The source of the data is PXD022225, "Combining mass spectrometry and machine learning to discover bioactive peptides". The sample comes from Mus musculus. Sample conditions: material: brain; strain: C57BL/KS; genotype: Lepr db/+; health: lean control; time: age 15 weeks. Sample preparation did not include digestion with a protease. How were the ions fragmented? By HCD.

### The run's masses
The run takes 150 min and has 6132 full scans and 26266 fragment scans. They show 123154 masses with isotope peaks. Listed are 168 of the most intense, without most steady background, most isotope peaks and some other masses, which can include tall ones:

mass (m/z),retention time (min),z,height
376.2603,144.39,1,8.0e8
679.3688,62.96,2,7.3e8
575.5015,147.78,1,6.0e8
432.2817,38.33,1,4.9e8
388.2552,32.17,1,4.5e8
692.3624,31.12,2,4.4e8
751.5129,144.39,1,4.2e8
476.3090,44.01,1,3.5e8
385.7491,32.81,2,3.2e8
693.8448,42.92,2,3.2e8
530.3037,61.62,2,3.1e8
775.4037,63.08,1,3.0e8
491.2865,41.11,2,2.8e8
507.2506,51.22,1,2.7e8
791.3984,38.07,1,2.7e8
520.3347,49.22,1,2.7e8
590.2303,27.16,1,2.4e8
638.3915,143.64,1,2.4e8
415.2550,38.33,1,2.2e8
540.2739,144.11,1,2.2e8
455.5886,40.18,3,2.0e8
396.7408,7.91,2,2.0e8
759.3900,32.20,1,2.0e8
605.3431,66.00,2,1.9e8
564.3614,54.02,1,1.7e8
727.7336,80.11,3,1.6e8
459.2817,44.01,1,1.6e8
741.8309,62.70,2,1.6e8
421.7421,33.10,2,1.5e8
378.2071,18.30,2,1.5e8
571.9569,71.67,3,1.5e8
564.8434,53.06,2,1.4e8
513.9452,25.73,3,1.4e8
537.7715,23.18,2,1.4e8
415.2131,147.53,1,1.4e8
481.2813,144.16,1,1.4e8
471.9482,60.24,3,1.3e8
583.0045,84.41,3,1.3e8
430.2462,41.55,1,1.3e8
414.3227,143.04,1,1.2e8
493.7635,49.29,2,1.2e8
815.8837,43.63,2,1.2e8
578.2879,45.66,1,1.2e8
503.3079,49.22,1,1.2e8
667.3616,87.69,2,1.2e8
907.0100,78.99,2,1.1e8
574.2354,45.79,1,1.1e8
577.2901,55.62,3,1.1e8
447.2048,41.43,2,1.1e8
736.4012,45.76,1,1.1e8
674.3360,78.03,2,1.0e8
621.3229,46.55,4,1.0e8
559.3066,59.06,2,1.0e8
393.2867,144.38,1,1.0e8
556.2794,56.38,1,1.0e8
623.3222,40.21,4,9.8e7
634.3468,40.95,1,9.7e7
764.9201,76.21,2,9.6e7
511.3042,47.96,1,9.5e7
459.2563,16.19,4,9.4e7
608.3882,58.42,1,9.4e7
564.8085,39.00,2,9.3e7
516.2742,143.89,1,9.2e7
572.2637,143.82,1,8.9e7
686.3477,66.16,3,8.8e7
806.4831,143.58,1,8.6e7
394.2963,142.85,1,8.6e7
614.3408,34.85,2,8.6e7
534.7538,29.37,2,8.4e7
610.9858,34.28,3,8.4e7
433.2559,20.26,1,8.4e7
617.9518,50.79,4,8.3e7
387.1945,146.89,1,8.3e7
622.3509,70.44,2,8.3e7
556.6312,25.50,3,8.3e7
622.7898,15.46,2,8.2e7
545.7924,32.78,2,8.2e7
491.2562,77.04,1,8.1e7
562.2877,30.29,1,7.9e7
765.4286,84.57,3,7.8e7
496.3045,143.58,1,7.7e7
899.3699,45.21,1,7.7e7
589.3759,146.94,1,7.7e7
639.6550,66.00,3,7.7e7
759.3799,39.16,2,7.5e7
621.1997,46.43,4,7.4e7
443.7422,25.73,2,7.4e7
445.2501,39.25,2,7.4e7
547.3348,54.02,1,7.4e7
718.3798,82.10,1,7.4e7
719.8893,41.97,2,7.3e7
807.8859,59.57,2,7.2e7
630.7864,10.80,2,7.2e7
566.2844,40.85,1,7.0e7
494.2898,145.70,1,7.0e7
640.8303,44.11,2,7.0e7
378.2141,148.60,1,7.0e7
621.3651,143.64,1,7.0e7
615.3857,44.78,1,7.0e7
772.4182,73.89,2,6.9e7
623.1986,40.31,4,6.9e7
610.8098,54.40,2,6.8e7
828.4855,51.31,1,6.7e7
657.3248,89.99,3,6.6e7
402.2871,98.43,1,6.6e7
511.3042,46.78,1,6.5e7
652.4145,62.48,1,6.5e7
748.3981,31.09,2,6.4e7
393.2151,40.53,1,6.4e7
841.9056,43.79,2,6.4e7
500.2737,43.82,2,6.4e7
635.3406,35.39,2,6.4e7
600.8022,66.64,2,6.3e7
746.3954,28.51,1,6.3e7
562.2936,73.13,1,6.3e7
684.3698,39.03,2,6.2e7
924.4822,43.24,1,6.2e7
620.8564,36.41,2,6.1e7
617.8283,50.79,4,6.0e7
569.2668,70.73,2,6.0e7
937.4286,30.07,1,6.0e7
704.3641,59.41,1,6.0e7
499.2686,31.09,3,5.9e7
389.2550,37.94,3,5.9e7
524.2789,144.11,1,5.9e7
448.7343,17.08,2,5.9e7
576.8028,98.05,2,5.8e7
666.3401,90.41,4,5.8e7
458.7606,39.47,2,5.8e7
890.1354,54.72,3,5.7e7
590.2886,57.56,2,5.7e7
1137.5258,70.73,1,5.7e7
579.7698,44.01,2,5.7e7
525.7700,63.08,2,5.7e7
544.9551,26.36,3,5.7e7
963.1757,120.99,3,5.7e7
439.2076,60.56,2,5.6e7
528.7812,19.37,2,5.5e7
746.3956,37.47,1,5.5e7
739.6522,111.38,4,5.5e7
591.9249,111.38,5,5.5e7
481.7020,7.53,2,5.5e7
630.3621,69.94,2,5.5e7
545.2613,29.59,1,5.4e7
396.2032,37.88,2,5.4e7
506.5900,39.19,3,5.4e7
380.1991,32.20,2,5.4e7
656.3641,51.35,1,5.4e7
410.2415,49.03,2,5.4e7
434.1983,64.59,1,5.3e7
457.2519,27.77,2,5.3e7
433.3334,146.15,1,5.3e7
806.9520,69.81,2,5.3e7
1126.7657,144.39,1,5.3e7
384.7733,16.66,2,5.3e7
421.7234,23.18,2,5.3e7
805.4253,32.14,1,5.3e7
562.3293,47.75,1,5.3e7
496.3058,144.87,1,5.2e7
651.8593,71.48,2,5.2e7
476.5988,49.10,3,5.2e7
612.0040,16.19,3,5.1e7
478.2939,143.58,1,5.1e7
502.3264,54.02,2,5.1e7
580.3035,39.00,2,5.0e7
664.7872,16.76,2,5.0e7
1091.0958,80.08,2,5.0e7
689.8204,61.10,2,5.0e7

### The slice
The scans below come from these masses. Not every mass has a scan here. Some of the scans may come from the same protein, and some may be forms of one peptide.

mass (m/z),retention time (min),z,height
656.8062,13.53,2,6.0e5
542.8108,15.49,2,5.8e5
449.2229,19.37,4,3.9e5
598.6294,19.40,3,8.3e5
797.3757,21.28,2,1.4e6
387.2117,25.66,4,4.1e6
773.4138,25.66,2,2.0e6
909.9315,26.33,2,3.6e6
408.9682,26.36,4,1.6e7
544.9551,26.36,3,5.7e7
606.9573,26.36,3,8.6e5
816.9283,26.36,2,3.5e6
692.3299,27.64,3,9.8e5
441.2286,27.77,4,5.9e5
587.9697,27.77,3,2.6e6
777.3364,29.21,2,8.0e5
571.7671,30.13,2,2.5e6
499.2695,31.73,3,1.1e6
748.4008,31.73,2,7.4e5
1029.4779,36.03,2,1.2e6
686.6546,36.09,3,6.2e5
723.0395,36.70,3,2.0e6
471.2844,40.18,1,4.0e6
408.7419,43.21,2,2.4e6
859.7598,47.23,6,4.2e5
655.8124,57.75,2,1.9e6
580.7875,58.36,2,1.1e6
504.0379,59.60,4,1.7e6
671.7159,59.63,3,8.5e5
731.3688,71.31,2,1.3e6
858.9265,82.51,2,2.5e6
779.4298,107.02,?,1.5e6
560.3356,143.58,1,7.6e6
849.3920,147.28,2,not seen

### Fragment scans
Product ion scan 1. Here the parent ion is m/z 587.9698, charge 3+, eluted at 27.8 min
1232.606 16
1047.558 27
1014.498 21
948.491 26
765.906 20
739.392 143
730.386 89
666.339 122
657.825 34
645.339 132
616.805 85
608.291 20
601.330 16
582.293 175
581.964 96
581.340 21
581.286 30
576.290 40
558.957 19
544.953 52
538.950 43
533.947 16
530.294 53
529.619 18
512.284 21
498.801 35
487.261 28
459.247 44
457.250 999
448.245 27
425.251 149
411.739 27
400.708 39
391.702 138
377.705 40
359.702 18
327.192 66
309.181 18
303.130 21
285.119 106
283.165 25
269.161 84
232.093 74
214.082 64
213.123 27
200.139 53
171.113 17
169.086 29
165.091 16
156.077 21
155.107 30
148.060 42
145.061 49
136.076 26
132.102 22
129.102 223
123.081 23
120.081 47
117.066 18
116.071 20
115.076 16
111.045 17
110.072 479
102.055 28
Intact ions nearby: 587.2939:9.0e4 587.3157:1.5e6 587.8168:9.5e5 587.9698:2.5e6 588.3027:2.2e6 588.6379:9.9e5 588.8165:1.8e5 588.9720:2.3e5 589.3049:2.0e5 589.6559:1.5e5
Identified fragments: {"102.055": "immonium E", "110.072": "immonium H", "117.066": "a2", "120.081": "immonium F", "145.061": "b2", "148.060": "y1", "171.113": "internal VA", "200.139": "internal AK", "214.082": "b3-H2O", "232.093": "b3", "285.119": "y2", "303.130": "b4", "512.284": "b6-H2O", "530.294": "b6", "558.957": "y16 3+", "581.286": "y10 2+", "581.964": "precursor-H2O 3+", "582.293": "precursor-NH3 3+", "601.330": "b7", "608.291": "y11-NH3 2+", "616.805": "y11 2+", "657.825": "y12-NH3 2+", "666.339": "y12 2+", "730.386": "y13 2+", "739.392": "b15 2+", "765.906": "y14 2+", "1014.498": "y9", "1232.606": "y11"}
Peptide: SGSAKVAFSAIRSTNHE 0.99

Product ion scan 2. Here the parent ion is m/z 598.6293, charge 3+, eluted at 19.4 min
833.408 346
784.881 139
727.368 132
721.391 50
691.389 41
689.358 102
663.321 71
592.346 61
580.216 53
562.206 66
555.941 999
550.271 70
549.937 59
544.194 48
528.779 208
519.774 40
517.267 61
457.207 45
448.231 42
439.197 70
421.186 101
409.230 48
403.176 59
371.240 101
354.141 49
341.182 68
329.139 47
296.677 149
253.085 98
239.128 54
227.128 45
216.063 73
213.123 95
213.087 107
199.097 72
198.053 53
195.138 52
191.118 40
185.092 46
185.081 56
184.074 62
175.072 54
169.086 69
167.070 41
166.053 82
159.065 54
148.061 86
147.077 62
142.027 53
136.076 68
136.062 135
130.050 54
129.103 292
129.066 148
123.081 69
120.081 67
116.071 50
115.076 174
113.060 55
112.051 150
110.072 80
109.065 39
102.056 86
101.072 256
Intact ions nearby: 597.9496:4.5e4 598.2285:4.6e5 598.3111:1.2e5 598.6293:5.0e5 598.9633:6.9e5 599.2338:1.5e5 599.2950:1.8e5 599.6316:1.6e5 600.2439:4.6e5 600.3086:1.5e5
Identified fragments: {"101.072": "a2", "102.056": "immonium E", "129.066": "b2", "130.050": "y1-H2O", "136.076": "immonium Y", "148.061": "y1", "341.182": "internal PDK", "409.230": "y7 2+", "517.267": "y9 2+", "555.941": "y14 3+", "663.321": "y11 2+", "689.358": "y6", "727.368": "y12 2+", "784.881": "y13 2+", "833.408": "y14 2+"}
Peptide: GAPDKYESEKQRLGSE 0.99

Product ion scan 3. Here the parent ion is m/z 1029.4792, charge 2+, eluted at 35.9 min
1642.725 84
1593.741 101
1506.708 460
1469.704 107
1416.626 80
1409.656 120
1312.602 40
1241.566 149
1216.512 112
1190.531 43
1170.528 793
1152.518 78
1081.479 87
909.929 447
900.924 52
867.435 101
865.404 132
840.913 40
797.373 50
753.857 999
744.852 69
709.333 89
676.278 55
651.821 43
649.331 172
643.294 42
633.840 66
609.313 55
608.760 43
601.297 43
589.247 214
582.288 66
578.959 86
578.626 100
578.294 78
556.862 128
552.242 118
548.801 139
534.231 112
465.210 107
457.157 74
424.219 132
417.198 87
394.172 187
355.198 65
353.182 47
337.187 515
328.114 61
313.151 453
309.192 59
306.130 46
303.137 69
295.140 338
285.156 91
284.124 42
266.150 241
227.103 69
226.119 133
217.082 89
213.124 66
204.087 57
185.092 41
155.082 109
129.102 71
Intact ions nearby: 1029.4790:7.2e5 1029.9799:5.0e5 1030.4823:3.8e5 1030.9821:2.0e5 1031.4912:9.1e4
Identified fragments: {"155.082": "internal PG", "185.092": "internal SP", "217.082": "internal TD", "226.119": "internal QP", "266.150": "internal PPA", "284.124": "internal PGE", "306.130": "y3", "313.151": "internal PGAS", "337.187": "internal PPAA", "353.182": "internal ASPP", "394.172": "b4", "465.210": "b5", "534.231": "b6-H2O", "552.242": "b6", "582.288": "internal PGPKDS", "589.247": "y6", "676.278": "y7", "744.852": "y16-H2O 2+", "753.857": "y16 2+", "797.373": "y17 2+", "900.924": "y20-H2O 2+", "909.929": "y20 2+", "1152.518": "y12-H2O", "1170.528": "y12", "1241.566": "y13", "1312.602": "y14", "1409.656": "y15", "1469.704": "b16", "1506.708": "y16", "1593.741": "y17"}
Peptide: [-17.0265]-QQPGASPPAAPGPKDSPGETDA 0.99

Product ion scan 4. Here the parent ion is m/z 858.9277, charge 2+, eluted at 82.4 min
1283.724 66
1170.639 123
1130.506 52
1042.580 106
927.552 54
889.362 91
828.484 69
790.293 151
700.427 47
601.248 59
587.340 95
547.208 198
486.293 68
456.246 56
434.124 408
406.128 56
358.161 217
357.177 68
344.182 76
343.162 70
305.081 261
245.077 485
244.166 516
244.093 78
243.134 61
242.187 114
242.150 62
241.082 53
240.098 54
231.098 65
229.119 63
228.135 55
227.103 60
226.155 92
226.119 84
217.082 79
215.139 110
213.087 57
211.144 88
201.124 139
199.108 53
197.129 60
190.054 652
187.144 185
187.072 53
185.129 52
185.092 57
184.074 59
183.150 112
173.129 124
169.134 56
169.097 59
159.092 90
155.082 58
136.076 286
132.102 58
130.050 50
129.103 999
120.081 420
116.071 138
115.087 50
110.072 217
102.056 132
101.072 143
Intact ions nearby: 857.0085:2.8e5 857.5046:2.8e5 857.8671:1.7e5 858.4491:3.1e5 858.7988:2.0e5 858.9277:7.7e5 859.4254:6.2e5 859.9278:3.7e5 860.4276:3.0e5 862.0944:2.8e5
Identified fragments: {"101.072": "immonium Q", "102.056": "immonium E", "116.071": "y1", "190.054": "b1", "226.155": "y2-H2O", "241.082": "b2-CH4SO", "244.166": "y2", "305.081": "b2", "343.162": "internal QDV", "344.182": "internal LTE", "357.177": "internal LQD", "358.161": "internal DEL", "406.128": "a3", "434.124": "b3", "456.246": "internal LQDV", "486.293": "y4", "547.208": "b4", "587.340": "y5", "700.427": "y6", "790.293": "b6", "828.484": "y7", "889.362": "b7", "927.552": "y8", "1042.580": "y9", "1130.506": "b9", "1170.639": "y10", "1283.724": "y11"}
Peptide: [+42.0106]-M[+15.9949]DELQDVQLTEIKP 0.99

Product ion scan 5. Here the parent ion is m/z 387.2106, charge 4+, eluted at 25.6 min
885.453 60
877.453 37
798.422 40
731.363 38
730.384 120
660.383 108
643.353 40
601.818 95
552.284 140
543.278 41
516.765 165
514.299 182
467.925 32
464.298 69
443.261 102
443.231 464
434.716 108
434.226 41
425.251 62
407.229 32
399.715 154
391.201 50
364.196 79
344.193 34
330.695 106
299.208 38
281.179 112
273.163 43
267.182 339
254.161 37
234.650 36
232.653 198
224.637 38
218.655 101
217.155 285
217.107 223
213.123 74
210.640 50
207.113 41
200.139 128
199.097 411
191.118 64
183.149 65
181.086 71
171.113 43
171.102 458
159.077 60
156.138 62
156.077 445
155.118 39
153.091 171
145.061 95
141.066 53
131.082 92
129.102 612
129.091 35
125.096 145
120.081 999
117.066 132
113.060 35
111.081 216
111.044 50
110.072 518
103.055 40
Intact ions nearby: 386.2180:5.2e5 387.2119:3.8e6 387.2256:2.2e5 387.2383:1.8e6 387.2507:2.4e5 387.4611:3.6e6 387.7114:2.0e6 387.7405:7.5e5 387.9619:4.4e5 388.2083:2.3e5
Identified fragments: {"110.072": "immonium H", "117.066": "a2", "120.081": "immonium F", "131.082": "internal SA-CO", "141.066": "internal SA-H2O", "145.061": "b2", "156.077": "y1", "159.077": "internal SA", "171.113": "internal VA", "200.139": "internal AK", "299.208": "internal AKV", "344.193": "b4", "364.196": "y6 2+", "391.201": "y7-NH3 2+", "399.715": "y7 2+", "425.251": "b5-H2O", "434.226": "y8-H2O 2+", "434.716": "y8-NH3 2+", "443.231": "y8 2+", "443.261": "b5", "467.925": "y13 3+", "514.299": "b6", "516.765": "y9 2+", "543.278": "y10-H2O 2+", "552.284": "y10 2+", "601.818": "y11 2+", "643.353": "b7-H2O", "730.384": "b8-H2O", "798.422": "y7", "885.453": "y8"}
Peptide: GSAKVAFSAIRSTNH 0.99

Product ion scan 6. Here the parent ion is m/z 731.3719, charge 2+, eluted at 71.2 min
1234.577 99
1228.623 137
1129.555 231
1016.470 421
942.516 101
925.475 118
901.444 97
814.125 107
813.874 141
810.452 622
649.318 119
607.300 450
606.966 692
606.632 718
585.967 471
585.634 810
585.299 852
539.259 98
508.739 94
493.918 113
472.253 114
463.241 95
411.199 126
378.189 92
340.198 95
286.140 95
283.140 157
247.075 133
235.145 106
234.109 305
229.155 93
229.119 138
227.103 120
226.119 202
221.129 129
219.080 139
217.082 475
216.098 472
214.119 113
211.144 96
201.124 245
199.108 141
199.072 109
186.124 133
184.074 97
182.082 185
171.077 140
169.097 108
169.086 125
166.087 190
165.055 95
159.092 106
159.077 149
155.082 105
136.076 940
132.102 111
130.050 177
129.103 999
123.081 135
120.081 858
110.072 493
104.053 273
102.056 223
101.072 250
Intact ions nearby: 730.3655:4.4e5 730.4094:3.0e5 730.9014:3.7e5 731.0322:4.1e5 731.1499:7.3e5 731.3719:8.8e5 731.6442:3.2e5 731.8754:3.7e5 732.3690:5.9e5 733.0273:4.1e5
Identified fragments: {"102.056": "y1-H2O", "110.072": "immonium H", "120.081": "immonium F", "216.098": "y2-H2O", "217.082": "y2-NH3", "221.129": "a2", "234.109": "y2", "508.739": "b9 2+", "901.444": "b8", "1016.470": "b9", "1129.555": "b10", "1228.623": "b11"}
Peptide: TFSEHSVLDIVNT 0.90

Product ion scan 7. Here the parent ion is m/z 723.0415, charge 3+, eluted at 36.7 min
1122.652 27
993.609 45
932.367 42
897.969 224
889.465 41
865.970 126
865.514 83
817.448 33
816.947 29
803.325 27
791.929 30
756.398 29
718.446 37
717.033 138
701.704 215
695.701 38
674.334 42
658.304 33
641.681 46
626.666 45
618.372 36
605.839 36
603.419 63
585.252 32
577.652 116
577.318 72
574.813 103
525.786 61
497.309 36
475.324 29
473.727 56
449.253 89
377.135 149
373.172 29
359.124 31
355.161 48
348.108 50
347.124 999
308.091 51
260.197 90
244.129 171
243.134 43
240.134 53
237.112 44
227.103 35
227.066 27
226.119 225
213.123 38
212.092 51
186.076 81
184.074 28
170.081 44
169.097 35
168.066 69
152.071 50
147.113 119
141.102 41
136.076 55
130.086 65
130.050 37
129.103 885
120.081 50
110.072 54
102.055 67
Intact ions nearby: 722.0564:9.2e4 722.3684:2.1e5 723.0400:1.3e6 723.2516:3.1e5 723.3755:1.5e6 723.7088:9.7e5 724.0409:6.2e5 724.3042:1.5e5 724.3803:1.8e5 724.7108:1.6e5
Identified fragments: {"136.076": "immonium Y", "618.372": "b10 2+", "717.033": "precursor-H2O 3+", "865.514": "b7", "897.969": "b18-NH3 2+", "932.367": "y11", "1122.652": "b9"}
Peptide: TRTPPRRRTLSGSGSGSGSSY 0.35

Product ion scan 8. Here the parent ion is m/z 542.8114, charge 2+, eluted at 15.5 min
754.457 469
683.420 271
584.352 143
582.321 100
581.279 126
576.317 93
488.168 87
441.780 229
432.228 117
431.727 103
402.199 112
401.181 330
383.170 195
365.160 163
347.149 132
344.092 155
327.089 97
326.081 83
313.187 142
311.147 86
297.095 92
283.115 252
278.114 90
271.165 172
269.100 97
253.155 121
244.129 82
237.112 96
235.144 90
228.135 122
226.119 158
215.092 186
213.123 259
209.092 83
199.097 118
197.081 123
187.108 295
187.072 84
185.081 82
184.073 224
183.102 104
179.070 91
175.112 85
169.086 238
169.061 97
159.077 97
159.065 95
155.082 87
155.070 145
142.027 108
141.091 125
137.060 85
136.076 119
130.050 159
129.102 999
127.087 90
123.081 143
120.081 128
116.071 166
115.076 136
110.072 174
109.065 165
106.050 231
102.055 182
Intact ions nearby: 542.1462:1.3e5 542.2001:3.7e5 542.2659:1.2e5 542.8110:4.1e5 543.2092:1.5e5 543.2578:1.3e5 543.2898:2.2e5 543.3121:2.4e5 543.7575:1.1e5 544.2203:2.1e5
Identified fragments: {"313.187": "y3-H2O", "402.199": "b4", "441.780": "y8 2+", "584.352": "y5", "683.420": "y6", "754.457": "y7"}
Peptide: SDKAVRPQLA 0.90

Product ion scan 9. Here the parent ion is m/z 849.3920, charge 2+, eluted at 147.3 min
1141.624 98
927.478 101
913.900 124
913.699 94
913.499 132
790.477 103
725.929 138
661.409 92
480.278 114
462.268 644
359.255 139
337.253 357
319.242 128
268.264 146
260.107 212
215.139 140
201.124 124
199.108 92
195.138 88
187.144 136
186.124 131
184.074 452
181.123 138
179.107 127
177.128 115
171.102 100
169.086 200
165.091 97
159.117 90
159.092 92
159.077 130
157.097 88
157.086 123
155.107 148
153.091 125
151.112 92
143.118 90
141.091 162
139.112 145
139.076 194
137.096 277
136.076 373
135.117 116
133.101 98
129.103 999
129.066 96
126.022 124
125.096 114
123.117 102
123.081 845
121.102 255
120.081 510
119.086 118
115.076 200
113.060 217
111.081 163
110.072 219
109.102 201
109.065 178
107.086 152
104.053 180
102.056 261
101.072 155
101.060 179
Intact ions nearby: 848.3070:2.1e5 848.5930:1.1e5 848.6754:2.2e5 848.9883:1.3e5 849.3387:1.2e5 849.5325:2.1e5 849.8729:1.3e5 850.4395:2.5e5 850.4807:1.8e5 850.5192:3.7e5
Identified fragments: no ion series assigned
Peptide: unidentified

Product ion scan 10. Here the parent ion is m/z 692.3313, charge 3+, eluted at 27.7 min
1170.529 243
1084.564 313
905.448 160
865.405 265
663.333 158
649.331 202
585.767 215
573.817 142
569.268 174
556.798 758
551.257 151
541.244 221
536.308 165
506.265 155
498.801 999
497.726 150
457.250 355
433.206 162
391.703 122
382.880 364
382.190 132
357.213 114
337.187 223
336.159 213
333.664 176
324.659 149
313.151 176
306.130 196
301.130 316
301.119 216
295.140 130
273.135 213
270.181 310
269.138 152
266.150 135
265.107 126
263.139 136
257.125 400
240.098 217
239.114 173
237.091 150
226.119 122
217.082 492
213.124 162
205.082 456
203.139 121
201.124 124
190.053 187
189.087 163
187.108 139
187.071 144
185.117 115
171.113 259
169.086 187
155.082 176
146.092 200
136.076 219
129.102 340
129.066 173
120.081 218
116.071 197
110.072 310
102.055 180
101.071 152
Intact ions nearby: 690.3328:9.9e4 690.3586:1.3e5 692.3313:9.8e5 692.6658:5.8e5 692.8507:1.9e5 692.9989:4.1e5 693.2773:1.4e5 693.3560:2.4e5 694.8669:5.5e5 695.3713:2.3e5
Against scan 3, the neutral mass is about 17.03 Da heavier. Shared peaks include scan 3's y3 and y12. Moved by the same mass: scan 3's b6 to 569.268.
Identified fragments: {"101.071": "a1", "102.055": "immonium E", "187.071": "y2-H2O", "205.082": "y2", "239.114": "b2-H2O", "240.098": "b2-NH3", "257.125": "b2", "306.130": "y3", "551.257": "b6-H2O", "569.268": "b6", "585.767": "y12 2+", "905.448": "b10", "1170.529": "y12"}
Peptide: QQPGASPPAAPGPKDSPGETDA 0.60

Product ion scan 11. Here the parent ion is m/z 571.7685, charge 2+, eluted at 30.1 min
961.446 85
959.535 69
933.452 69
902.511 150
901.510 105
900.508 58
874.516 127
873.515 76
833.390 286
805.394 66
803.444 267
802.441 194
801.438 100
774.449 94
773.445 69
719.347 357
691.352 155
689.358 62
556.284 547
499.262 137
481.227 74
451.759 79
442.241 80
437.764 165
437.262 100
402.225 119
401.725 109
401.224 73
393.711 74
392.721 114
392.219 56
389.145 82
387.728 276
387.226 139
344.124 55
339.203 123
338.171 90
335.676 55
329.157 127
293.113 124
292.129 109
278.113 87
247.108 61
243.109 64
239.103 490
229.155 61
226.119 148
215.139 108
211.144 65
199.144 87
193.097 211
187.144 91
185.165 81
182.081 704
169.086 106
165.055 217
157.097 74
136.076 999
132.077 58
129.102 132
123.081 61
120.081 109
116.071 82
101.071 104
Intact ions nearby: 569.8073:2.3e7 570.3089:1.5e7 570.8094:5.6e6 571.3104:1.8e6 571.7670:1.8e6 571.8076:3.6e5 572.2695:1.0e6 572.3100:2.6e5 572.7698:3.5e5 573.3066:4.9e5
Identified fragments: {"101.071": "immonium Q", "136.076": "immonium Y", "182.081": "y1", "278.113": "internal GGY", "292.129": "y2-H2O", "293.113": "y2-NH3", "329.157": "b3", "442.241": "b4", "481.227": "b9 2+", "499.262": "b5", "556.284": "b6", "691.352": "a7", "719.347": "b7", "805.394": "a8", "833.390": "b8", "933.452": "a9", "961.446": "b9"}
Peptide: RGDLGGYNQY 0.98

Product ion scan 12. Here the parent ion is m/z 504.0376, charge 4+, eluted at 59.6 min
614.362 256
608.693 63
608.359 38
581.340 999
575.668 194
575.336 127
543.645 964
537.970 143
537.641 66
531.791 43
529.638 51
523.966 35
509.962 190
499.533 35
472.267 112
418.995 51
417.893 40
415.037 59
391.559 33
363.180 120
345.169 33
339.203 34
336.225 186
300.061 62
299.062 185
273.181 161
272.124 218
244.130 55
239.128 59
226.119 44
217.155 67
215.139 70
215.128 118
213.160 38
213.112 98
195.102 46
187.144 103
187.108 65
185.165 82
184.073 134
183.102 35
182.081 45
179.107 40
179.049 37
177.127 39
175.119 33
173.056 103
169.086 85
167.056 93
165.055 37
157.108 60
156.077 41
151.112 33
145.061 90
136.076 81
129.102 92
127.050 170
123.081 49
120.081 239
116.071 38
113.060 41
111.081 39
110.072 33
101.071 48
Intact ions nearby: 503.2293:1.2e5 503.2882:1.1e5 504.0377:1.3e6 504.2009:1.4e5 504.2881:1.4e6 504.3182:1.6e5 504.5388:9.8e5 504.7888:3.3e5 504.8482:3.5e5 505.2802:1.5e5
Identified fragments: {"145.061": "a2", "157.108": "y1-H2O", "173.056": "b2", "175.119": "y1", "185.165": "internal VL-CO", "187.144": "internal LT-CO", "213.160": "internal VL", "215.139": "internal LT", "244.130": "a3", "272.124": "b3", "336.225": "y5 2+", "391.559": "y9 3+", "472.267": "y11 3+", "499.533": "precursor-H2O 4+", "509.962": "y12 3+", "543.645": "y13 3+", "581.340": "y14 3+", "614.362": "y15 3+"}
Peptide: GDVLTLLESEREARRLR 0.99

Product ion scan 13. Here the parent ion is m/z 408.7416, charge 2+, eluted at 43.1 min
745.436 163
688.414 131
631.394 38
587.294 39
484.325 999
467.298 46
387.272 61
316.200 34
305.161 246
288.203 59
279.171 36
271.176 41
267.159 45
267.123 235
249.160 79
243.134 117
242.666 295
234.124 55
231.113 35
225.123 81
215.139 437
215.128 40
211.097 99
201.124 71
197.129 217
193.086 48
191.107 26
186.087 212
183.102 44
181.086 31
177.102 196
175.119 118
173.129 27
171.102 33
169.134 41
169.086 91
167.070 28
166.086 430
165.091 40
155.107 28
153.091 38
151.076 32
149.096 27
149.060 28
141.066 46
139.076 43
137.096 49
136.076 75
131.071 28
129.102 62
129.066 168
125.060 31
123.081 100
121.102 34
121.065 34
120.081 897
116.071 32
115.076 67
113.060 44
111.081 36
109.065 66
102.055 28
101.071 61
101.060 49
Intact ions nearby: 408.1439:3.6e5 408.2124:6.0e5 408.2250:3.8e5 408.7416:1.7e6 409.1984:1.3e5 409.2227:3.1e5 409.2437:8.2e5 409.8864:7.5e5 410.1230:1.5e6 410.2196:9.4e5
Identified fragments: {"101.071": "a2", "120.081": "immonium F", "129.066": "b2", "169.134": "internal PV-CO", "175.119": "y1", "186.087": "b3", "197.129": "internal PV", "242.666": "y4 2+", "271.176": "y2-NH3", "288.203": "y2", "316.200": "y5 2+", "387.272": "y3", "467.298": "y4-NH3", "484.325": "y4", "631.394": "y5", "688.414": "y6", "745.436": "y7"}
Peptide: AGGFPVLR 0.99

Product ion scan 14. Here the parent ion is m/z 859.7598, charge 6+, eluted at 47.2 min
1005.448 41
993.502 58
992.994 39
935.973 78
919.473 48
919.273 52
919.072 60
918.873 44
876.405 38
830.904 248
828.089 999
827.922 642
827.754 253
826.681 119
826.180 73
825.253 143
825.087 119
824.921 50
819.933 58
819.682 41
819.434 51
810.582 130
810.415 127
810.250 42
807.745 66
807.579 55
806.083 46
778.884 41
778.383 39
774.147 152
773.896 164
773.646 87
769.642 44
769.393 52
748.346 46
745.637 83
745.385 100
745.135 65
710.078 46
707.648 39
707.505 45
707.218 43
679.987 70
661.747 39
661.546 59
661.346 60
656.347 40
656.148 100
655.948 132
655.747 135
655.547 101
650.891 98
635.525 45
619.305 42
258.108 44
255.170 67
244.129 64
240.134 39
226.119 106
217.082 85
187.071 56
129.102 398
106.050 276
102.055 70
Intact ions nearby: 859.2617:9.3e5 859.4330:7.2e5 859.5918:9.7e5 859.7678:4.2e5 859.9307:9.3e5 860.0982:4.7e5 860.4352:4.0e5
Identified fragments: no ion series assigned
Peptide: not identified

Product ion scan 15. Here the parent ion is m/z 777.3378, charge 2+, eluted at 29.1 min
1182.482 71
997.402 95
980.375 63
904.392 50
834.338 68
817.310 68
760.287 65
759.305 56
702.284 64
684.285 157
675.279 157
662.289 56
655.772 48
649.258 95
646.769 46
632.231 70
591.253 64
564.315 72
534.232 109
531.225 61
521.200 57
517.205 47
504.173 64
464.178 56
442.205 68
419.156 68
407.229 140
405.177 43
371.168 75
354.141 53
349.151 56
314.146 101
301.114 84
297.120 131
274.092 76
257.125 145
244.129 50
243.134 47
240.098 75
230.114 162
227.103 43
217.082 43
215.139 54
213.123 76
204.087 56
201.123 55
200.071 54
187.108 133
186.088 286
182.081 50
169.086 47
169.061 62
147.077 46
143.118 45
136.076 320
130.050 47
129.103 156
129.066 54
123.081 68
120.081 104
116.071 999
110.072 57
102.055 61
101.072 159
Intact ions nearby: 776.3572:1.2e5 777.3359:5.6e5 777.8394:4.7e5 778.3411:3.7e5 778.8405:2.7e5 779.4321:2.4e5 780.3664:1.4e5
Identified fragments: {"101.072": "a1", "116.071": "y1", "129.066": "internal GA", "136.076": "immonium Y", "169.061": "b2-NH3", "186.088": "b2", "187.108": "y2", "244.129": "y3", "257.125": "internal QQ", "301.114": "b3", "314.146": "internal GQQ", "349.151": "internal YGQ", "371.168": "internal GQQG", "464.178": "b4", "504.173": "b5-NH3", "521.200": "b5", "632.231": "b6-NH3", "649.258": "b6", "759.305": "b7-H2O", "760.287": "b7-NH3", "817.310": "b8-NH3", "834.338": "b8", "980.375": "b9-NH3", "997.402": "b9", "1182.482": "b11"}
Peptide: QGDYGQQGYGQQGAP 0.99

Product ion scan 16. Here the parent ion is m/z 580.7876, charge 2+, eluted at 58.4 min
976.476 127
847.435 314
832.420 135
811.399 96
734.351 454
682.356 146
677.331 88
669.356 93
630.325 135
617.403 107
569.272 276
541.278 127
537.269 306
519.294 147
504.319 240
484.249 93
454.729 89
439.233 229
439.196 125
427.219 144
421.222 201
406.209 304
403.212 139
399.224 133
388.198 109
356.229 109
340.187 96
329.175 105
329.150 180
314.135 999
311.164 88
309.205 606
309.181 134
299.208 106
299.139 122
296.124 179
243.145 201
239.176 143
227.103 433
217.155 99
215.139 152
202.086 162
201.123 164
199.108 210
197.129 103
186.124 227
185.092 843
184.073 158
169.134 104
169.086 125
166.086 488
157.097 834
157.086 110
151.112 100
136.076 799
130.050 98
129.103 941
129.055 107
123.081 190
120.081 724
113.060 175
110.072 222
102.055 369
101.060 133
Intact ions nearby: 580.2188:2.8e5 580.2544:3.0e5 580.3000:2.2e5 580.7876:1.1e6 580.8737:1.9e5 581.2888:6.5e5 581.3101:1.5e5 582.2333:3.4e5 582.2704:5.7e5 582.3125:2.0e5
Identified fragments: {"102.055": "immonium E", "120.081": "immonium F", "136.076": "immonium Y", "157.097": "a2", "166.086": "y1", "185.092": "b2", "186.124": "internal GK", "199.108": "internal PE-CO", "227.103": "internal PE", "243.145": "internal GGK", "296.124": "b3-H2O", "314.135": "b3", "329.150": "y2", "340.187": "internal PEL", "356.229": "internal LGGK", "399.224": "a4", "406.209": "internal GGKY", "427.219": "b4", "537.269": "y9 2+", "669.356": "b7", "677.331": "y5", "734.351": "y6", "832.420": "b8", "847.435": "y7", "976.476": "y8"}
Peptide: SPELGGKYYF 0.99

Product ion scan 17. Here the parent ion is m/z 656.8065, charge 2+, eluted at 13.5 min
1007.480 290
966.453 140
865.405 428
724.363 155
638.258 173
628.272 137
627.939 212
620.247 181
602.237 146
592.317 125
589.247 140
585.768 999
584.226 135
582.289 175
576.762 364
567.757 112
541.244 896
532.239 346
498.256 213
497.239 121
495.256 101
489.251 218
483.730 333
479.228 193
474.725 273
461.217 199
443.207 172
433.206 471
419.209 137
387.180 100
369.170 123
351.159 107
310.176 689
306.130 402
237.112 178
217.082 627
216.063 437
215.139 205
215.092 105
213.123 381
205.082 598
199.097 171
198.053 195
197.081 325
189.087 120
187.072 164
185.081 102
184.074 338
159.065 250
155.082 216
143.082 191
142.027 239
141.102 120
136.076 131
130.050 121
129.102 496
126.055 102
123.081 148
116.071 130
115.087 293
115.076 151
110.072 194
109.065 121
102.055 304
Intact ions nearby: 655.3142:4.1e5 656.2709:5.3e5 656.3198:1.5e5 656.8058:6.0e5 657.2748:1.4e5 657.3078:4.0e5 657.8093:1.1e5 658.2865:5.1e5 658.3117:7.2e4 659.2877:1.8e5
Compared with scan 3, the neutral mass is about 745.35 Da lighter. Recurring here: that scan's y3 and y6. Moved by the same mass: scan 3's b16 to 724.363 (b8 here).
Identified fragments: {"102.055": "immonium E", "115.087": "a2", "143.082": "b2", "187.072": "y2-H2O", "205.082": "y2", "306.130": "y3", "495.256": "internal PGPKD", "576.762": "y12-H2O 2+", "582.289": "internal PGPKDS", "585.768": "y12 2+", "589.247": "y6", "724.363": "b8", "1007.480": "b11"}
Peptide: AAPGPKDSPGETDA 0.90

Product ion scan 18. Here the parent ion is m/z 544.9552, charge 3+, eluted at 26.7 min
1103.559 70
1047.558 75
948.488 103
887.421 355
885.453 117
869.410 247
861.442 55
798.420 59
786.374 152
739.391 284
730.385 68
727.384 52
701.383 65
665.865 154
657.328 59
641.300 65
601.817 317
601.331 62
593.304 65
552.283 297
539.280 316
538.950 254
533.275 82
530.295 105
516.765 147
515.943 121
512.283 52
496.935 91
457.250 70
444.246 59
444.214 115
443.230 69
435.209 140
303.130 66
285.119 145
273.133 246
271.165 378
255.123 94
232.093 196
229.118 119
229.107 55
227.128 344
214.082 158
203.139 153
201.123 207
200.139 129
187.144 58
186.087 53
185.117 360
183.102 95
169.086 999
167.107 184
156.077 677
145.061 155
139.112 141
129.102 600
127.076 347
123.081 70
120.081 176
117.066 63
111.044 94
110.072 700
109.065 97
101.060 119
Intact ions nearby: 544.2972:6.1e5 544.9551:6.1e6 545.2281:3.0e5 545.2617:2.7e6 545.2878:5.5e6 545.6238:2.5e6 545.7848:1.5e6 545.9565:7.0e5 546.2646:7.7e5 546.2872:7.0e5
Relative to scan 5, the neutral mass is about 87.03 Da heavier. Shared peaks include scan 5's y1, y7, y8, y8 2+, y9 2+, y10 2+ and y11 2+. Moved by the same mass, divided by the ion's charge: scan 5's b2 to 232.093 (b3 here), b5 to 530.295 (b6 here), b6 to 601.331 (b7 here), y13 3+ to 496.935 (y14 3+ here).
Identified fragments: {"110.072": "immonium H", "117.066": "a2", "120.081": "immonium F", "145.061": "b2", "156.077": "y1", "186.087": "y3 2+", "200.139": "internal AK", "214.082": "b3-H2O", "232.093": "b3", "285.119": "b4-H2O", "303.130": "b4", "443.230": "y8 2+", "496.935": "y14 3+", "512.283": "b6-H2O", "515.943": "y15 3+", "516.765": "y9 2+", "530.295": "b6", "538.950": "precursor-H2O 3+", "539.280": "precursor-NH3 3+", "552.283": "y10 2+", "593.304": "y11-NH3 2+", "601.331": "b7", "601.817": "y11 2+", "665.865": "y12 2+", "701.383": "y13 2+", "727.384": "y6", "730.385": "b8-H2O", "739.391": "b15 2+", "798.420": "y7", "885.453": "y8", "1103.559": "y10"}
Peptide: SGSAKVAFSAIRSTNH 0.99

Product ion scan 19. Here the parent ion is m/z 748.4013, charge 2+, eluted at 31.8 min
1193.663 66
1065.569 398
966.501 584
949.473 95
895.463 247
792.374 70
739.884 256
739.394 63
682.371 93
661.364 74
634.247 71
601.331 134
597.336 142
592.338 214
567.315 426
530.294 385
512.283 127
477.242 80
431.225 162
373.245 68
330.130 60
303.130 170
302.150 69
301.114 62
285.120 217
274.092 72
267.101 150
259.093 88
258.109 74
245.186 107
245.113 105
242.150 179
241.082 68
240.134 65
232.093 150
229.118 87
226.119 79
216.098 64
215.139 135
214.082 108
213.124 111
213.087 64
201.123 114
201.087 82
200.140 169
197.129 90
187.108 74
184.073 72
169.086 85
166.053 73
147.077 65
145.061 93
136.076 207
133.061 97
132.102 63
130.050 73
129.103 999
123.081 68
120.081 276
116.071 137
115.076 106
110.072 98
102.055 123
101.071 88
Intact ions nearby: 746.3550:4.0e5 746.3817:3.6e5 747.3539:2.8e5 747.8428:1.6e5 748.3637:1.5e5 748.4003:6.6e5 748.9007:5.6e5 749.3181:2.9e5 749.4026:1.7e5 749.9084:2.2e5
Compared with scan 18, this peptide measures about 137.06 Da lighter. Shared peaks include scan 18's b2, b3, b4, b6 and b7. Moved by the same mass, divided by the ion's charge: that scan's y7 to 661.364 (y6 here), y10 to 966.501 (y9 here), y12 2+ to 597.336 (y11 2+ here).
Identified fragments: {"120.081": "immonium F", "133.061": "y1", "145.061": "b2", "200.140": "internal AK", "214.082": "b3-H2O", "216.098": "y2-H2O", "232.093": "b3", "285.120": "b4-H2O", "303.130": "b4", "431.225": "b5", "477.242": "y4", "512.283": "b6-H2O", "530.294": "b6", "597.336": "y11 2+", "601.331": "b7", "661.364": "y6", "682.371": "b14 2+", "739.394": "precursor-H2O 2+", "739.884": "precursor-NH3 2+", "895.463": "y8", "949.473": "y9-NH3", "966.501": "y9", "1065.569": "y10", "1193.663": "y11"}
Peptide: SGSAKVAFSAIRSTN 0.99

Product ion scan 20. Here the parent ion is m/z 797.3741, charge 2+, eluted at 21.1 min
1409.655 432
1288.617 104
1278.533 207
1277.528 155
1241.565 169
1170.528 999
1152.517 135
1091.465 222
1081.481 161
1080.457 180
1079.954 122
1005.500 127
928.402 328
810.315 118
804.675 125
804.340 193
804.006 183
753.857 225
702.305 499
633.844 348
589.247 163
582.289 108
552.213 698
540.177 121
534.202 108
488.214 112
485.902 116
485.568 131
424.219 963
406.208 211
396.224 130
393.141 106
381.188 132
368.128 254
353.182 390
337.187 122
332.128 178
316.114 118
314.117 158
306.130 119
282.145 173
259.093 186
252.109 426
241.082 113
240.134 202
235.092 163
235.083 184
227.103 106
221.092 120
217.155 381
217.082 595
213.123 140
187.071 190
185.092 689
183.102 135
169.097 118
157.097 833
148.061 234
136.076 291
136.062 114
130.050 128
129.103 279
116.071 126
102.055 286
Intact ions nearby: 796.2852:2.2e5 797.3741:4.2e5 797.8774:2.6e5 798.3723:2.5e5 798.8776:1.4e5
Compared with scan 17, this peptide measures about 281.14 Da heavier. The peaks in common include that scan's y3 and y6. Shifted by that mass: scan 17's b2 to 424.219 (b5 here), b8 to 1005.500 (b11 here), b11 to 1288.617 (b14 here).
Identified fragments: {"102.055": "immonium E", "157.097": "a2", "185.092": "b2", "187.071": "y2-H2O", "240.134": "internal PAA", "282.145": "b3", "306.130": "y3", "337.187": "internal PPAA", "353.182": "b4", "396.224": "a5", "406.208": "b5-H2O", "424.219": "b5", "582.289": "internal PGPKDS", "589.247": "y6", "753.857": "y16 2+", "1005.500": "b11", "1152.517": "y12-H2O", "1170.528": "y12", "1241.565": "y13", "1288.617": "b14", "1409.655": "y15"}
Peptide: SPPAAPGPKDSPGETDA 0.90

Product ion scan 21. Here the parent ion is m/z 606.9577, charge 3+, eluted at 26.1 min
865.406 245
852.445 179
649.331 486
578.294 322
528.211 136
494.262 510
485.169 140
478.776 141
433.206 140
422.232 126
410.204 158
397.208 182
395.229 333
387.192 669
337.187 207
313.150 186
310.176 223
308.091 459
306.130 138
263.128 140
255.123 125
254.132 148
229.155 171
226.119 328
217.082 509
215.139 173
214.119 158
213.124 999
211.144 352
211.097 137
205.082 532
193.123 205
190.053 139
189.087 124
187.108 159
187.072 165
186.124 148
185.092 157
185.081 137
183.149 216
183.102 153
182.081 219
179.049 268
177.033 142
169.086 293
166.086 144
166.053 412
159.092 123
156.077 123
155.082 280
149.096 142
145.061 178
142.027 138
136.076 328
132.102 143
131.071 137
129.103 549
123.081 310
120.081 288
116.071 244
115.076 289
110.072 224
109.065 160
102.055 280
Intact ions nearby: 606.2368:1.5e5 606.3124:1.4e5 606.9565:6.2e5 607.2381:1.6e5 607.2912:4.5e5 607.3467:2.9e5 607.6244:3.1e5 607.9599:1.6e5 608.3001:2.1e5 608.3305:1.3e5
Against scan 20, this peptide measures about 225.12 Da heavier. Recurring here: that scan's y3. Moved by the same mass: scan 20's b2 to 410.204 (b5 here), b4 to 578.294 (b7 here), b5 to 649.331 (b8 here).
Identified fragments: {"102.055": "immonium E", "155.082": "b2", "187.072": "y2-H2O", "205.082": "y2", "226.119": "b3", "306.130": "y3", "313.150": "b4", "410.204": "b5", "578.294": "b7", "649.331": "b8", "865.406": "b19 2+"}
Peptide: PGASPPAAPGPKDSPGETDA 0.90

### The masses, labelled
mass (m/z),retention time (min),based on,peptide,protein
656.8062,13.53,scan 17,AAPGPKDSPGETDA,Gls
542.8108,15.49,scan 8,SDKAVRPQLA,Wipf3
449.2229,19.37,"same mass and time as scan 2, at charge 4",GAPDKYESEKQRLGSE,Mag
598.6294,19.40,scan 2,GAPDKYESEKQRLGSE,Mag
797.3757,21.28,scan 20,SPPAAPGPKDSPGETDA,Gls
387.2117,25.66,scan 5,GSAKVAFSAIRSTNH,Cbln1
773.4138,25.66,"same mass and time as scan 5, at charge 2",GSAKVAFSAIRSTNH,Cbln1
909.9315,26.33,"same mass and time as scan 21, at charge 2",PGASPPAAPGPKDSPGETDA,Gls
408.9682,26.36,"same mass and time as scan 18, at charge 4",SGSAKVAFSAIRSTNH,Cbln1
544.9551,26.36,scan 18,SGSAKVAFSAIRSTNH,Cbln1
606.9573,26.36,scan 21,PGASPPAAPGPKDSPGETDA,Gls
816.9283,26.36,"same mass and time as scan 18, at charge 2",SGSAKVAFSAIRSTNH,Cbln1
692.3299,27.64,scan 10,QQPGASPPAAPGPKDSPGETDA (uncertain),"Gls, if the peptide is right"
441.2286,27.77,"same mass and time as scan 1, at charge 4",SGSAKVAFSAIRSTNHE,Cbln1
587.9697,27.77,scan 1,SGSAKVAFSAIRSTNHE,Cbln1
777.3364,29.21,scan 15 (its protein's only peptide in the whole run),QGDYGQQGYGQQGAP,Syp (rests on one peptide)
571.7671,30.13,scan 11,RGDLGGYNQY,Mag
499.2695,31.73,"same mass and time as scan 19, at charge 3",SGSAKVAFSAIRSTN,Cbln1
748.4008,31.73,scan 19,SGSAKVAFSAIRSTN,Cbln1
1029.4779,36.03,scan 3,[-17.0265]-QQPGASPPAAPGPKDSPGETDA,Gls
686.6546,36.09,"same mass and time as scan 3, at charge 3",[-17.0265]-QQPGASPPAAPGPKDSPGETDA,Gls
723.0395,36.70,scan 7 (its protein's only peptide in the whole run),TRTPPRRRTLSGSGSGSGSSY (only a guess),"Zc3h18, if the peptide is right (rests on one peptide)"
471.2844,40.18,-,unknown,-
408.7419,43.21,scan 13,AGGFPVLR,Wipf3
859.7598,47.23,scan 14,unknown,-
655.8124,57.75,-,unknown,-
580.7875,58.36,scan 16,SPELGGKYYF,Mag
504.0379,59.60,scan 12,GDVLTLLESEREARRLR,Rps28
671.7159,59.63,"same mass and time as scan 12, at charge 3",GDVLTLLESEREARRLR,Rps28
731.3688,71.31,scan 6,TFSEHSVLDIVNT,Mag
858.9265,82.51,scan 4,[+42.0106]-M[+15.9949]DELQDVQLTEIKP,Ndrg3
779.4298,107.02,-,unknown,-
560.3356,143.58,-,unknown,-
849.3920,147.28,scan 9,unknown,-

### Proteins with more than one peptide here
- Scans 1, 5, 18 and 19: 4 peptides of Cerebellin-1 (Cbln1, Q9R171). These scans cover residues 57-73 of its 193 residues.
- Scans 2, 6, 11 and 16: 4 peptides of Myelin-associated glycoprotein (Mag, P20917). These scans cover residues 108-140 and 566-581 of its 627 residues.
- Scans 3, 17, 20 and 21: 4 peptides of Glutaminase kidney isoform, mitochondrial (Gls, D3Z7P3). These scans cover residues 98-119 of its 674 residues. Scan 10 may belong here too.
- Scans 8 and 13: 2 peptides of WAS/WASL-interacting protein family member 3 (Wipf3, P0C7L0). These scans cover residues 115-122 and 251-260 of its 485 residues.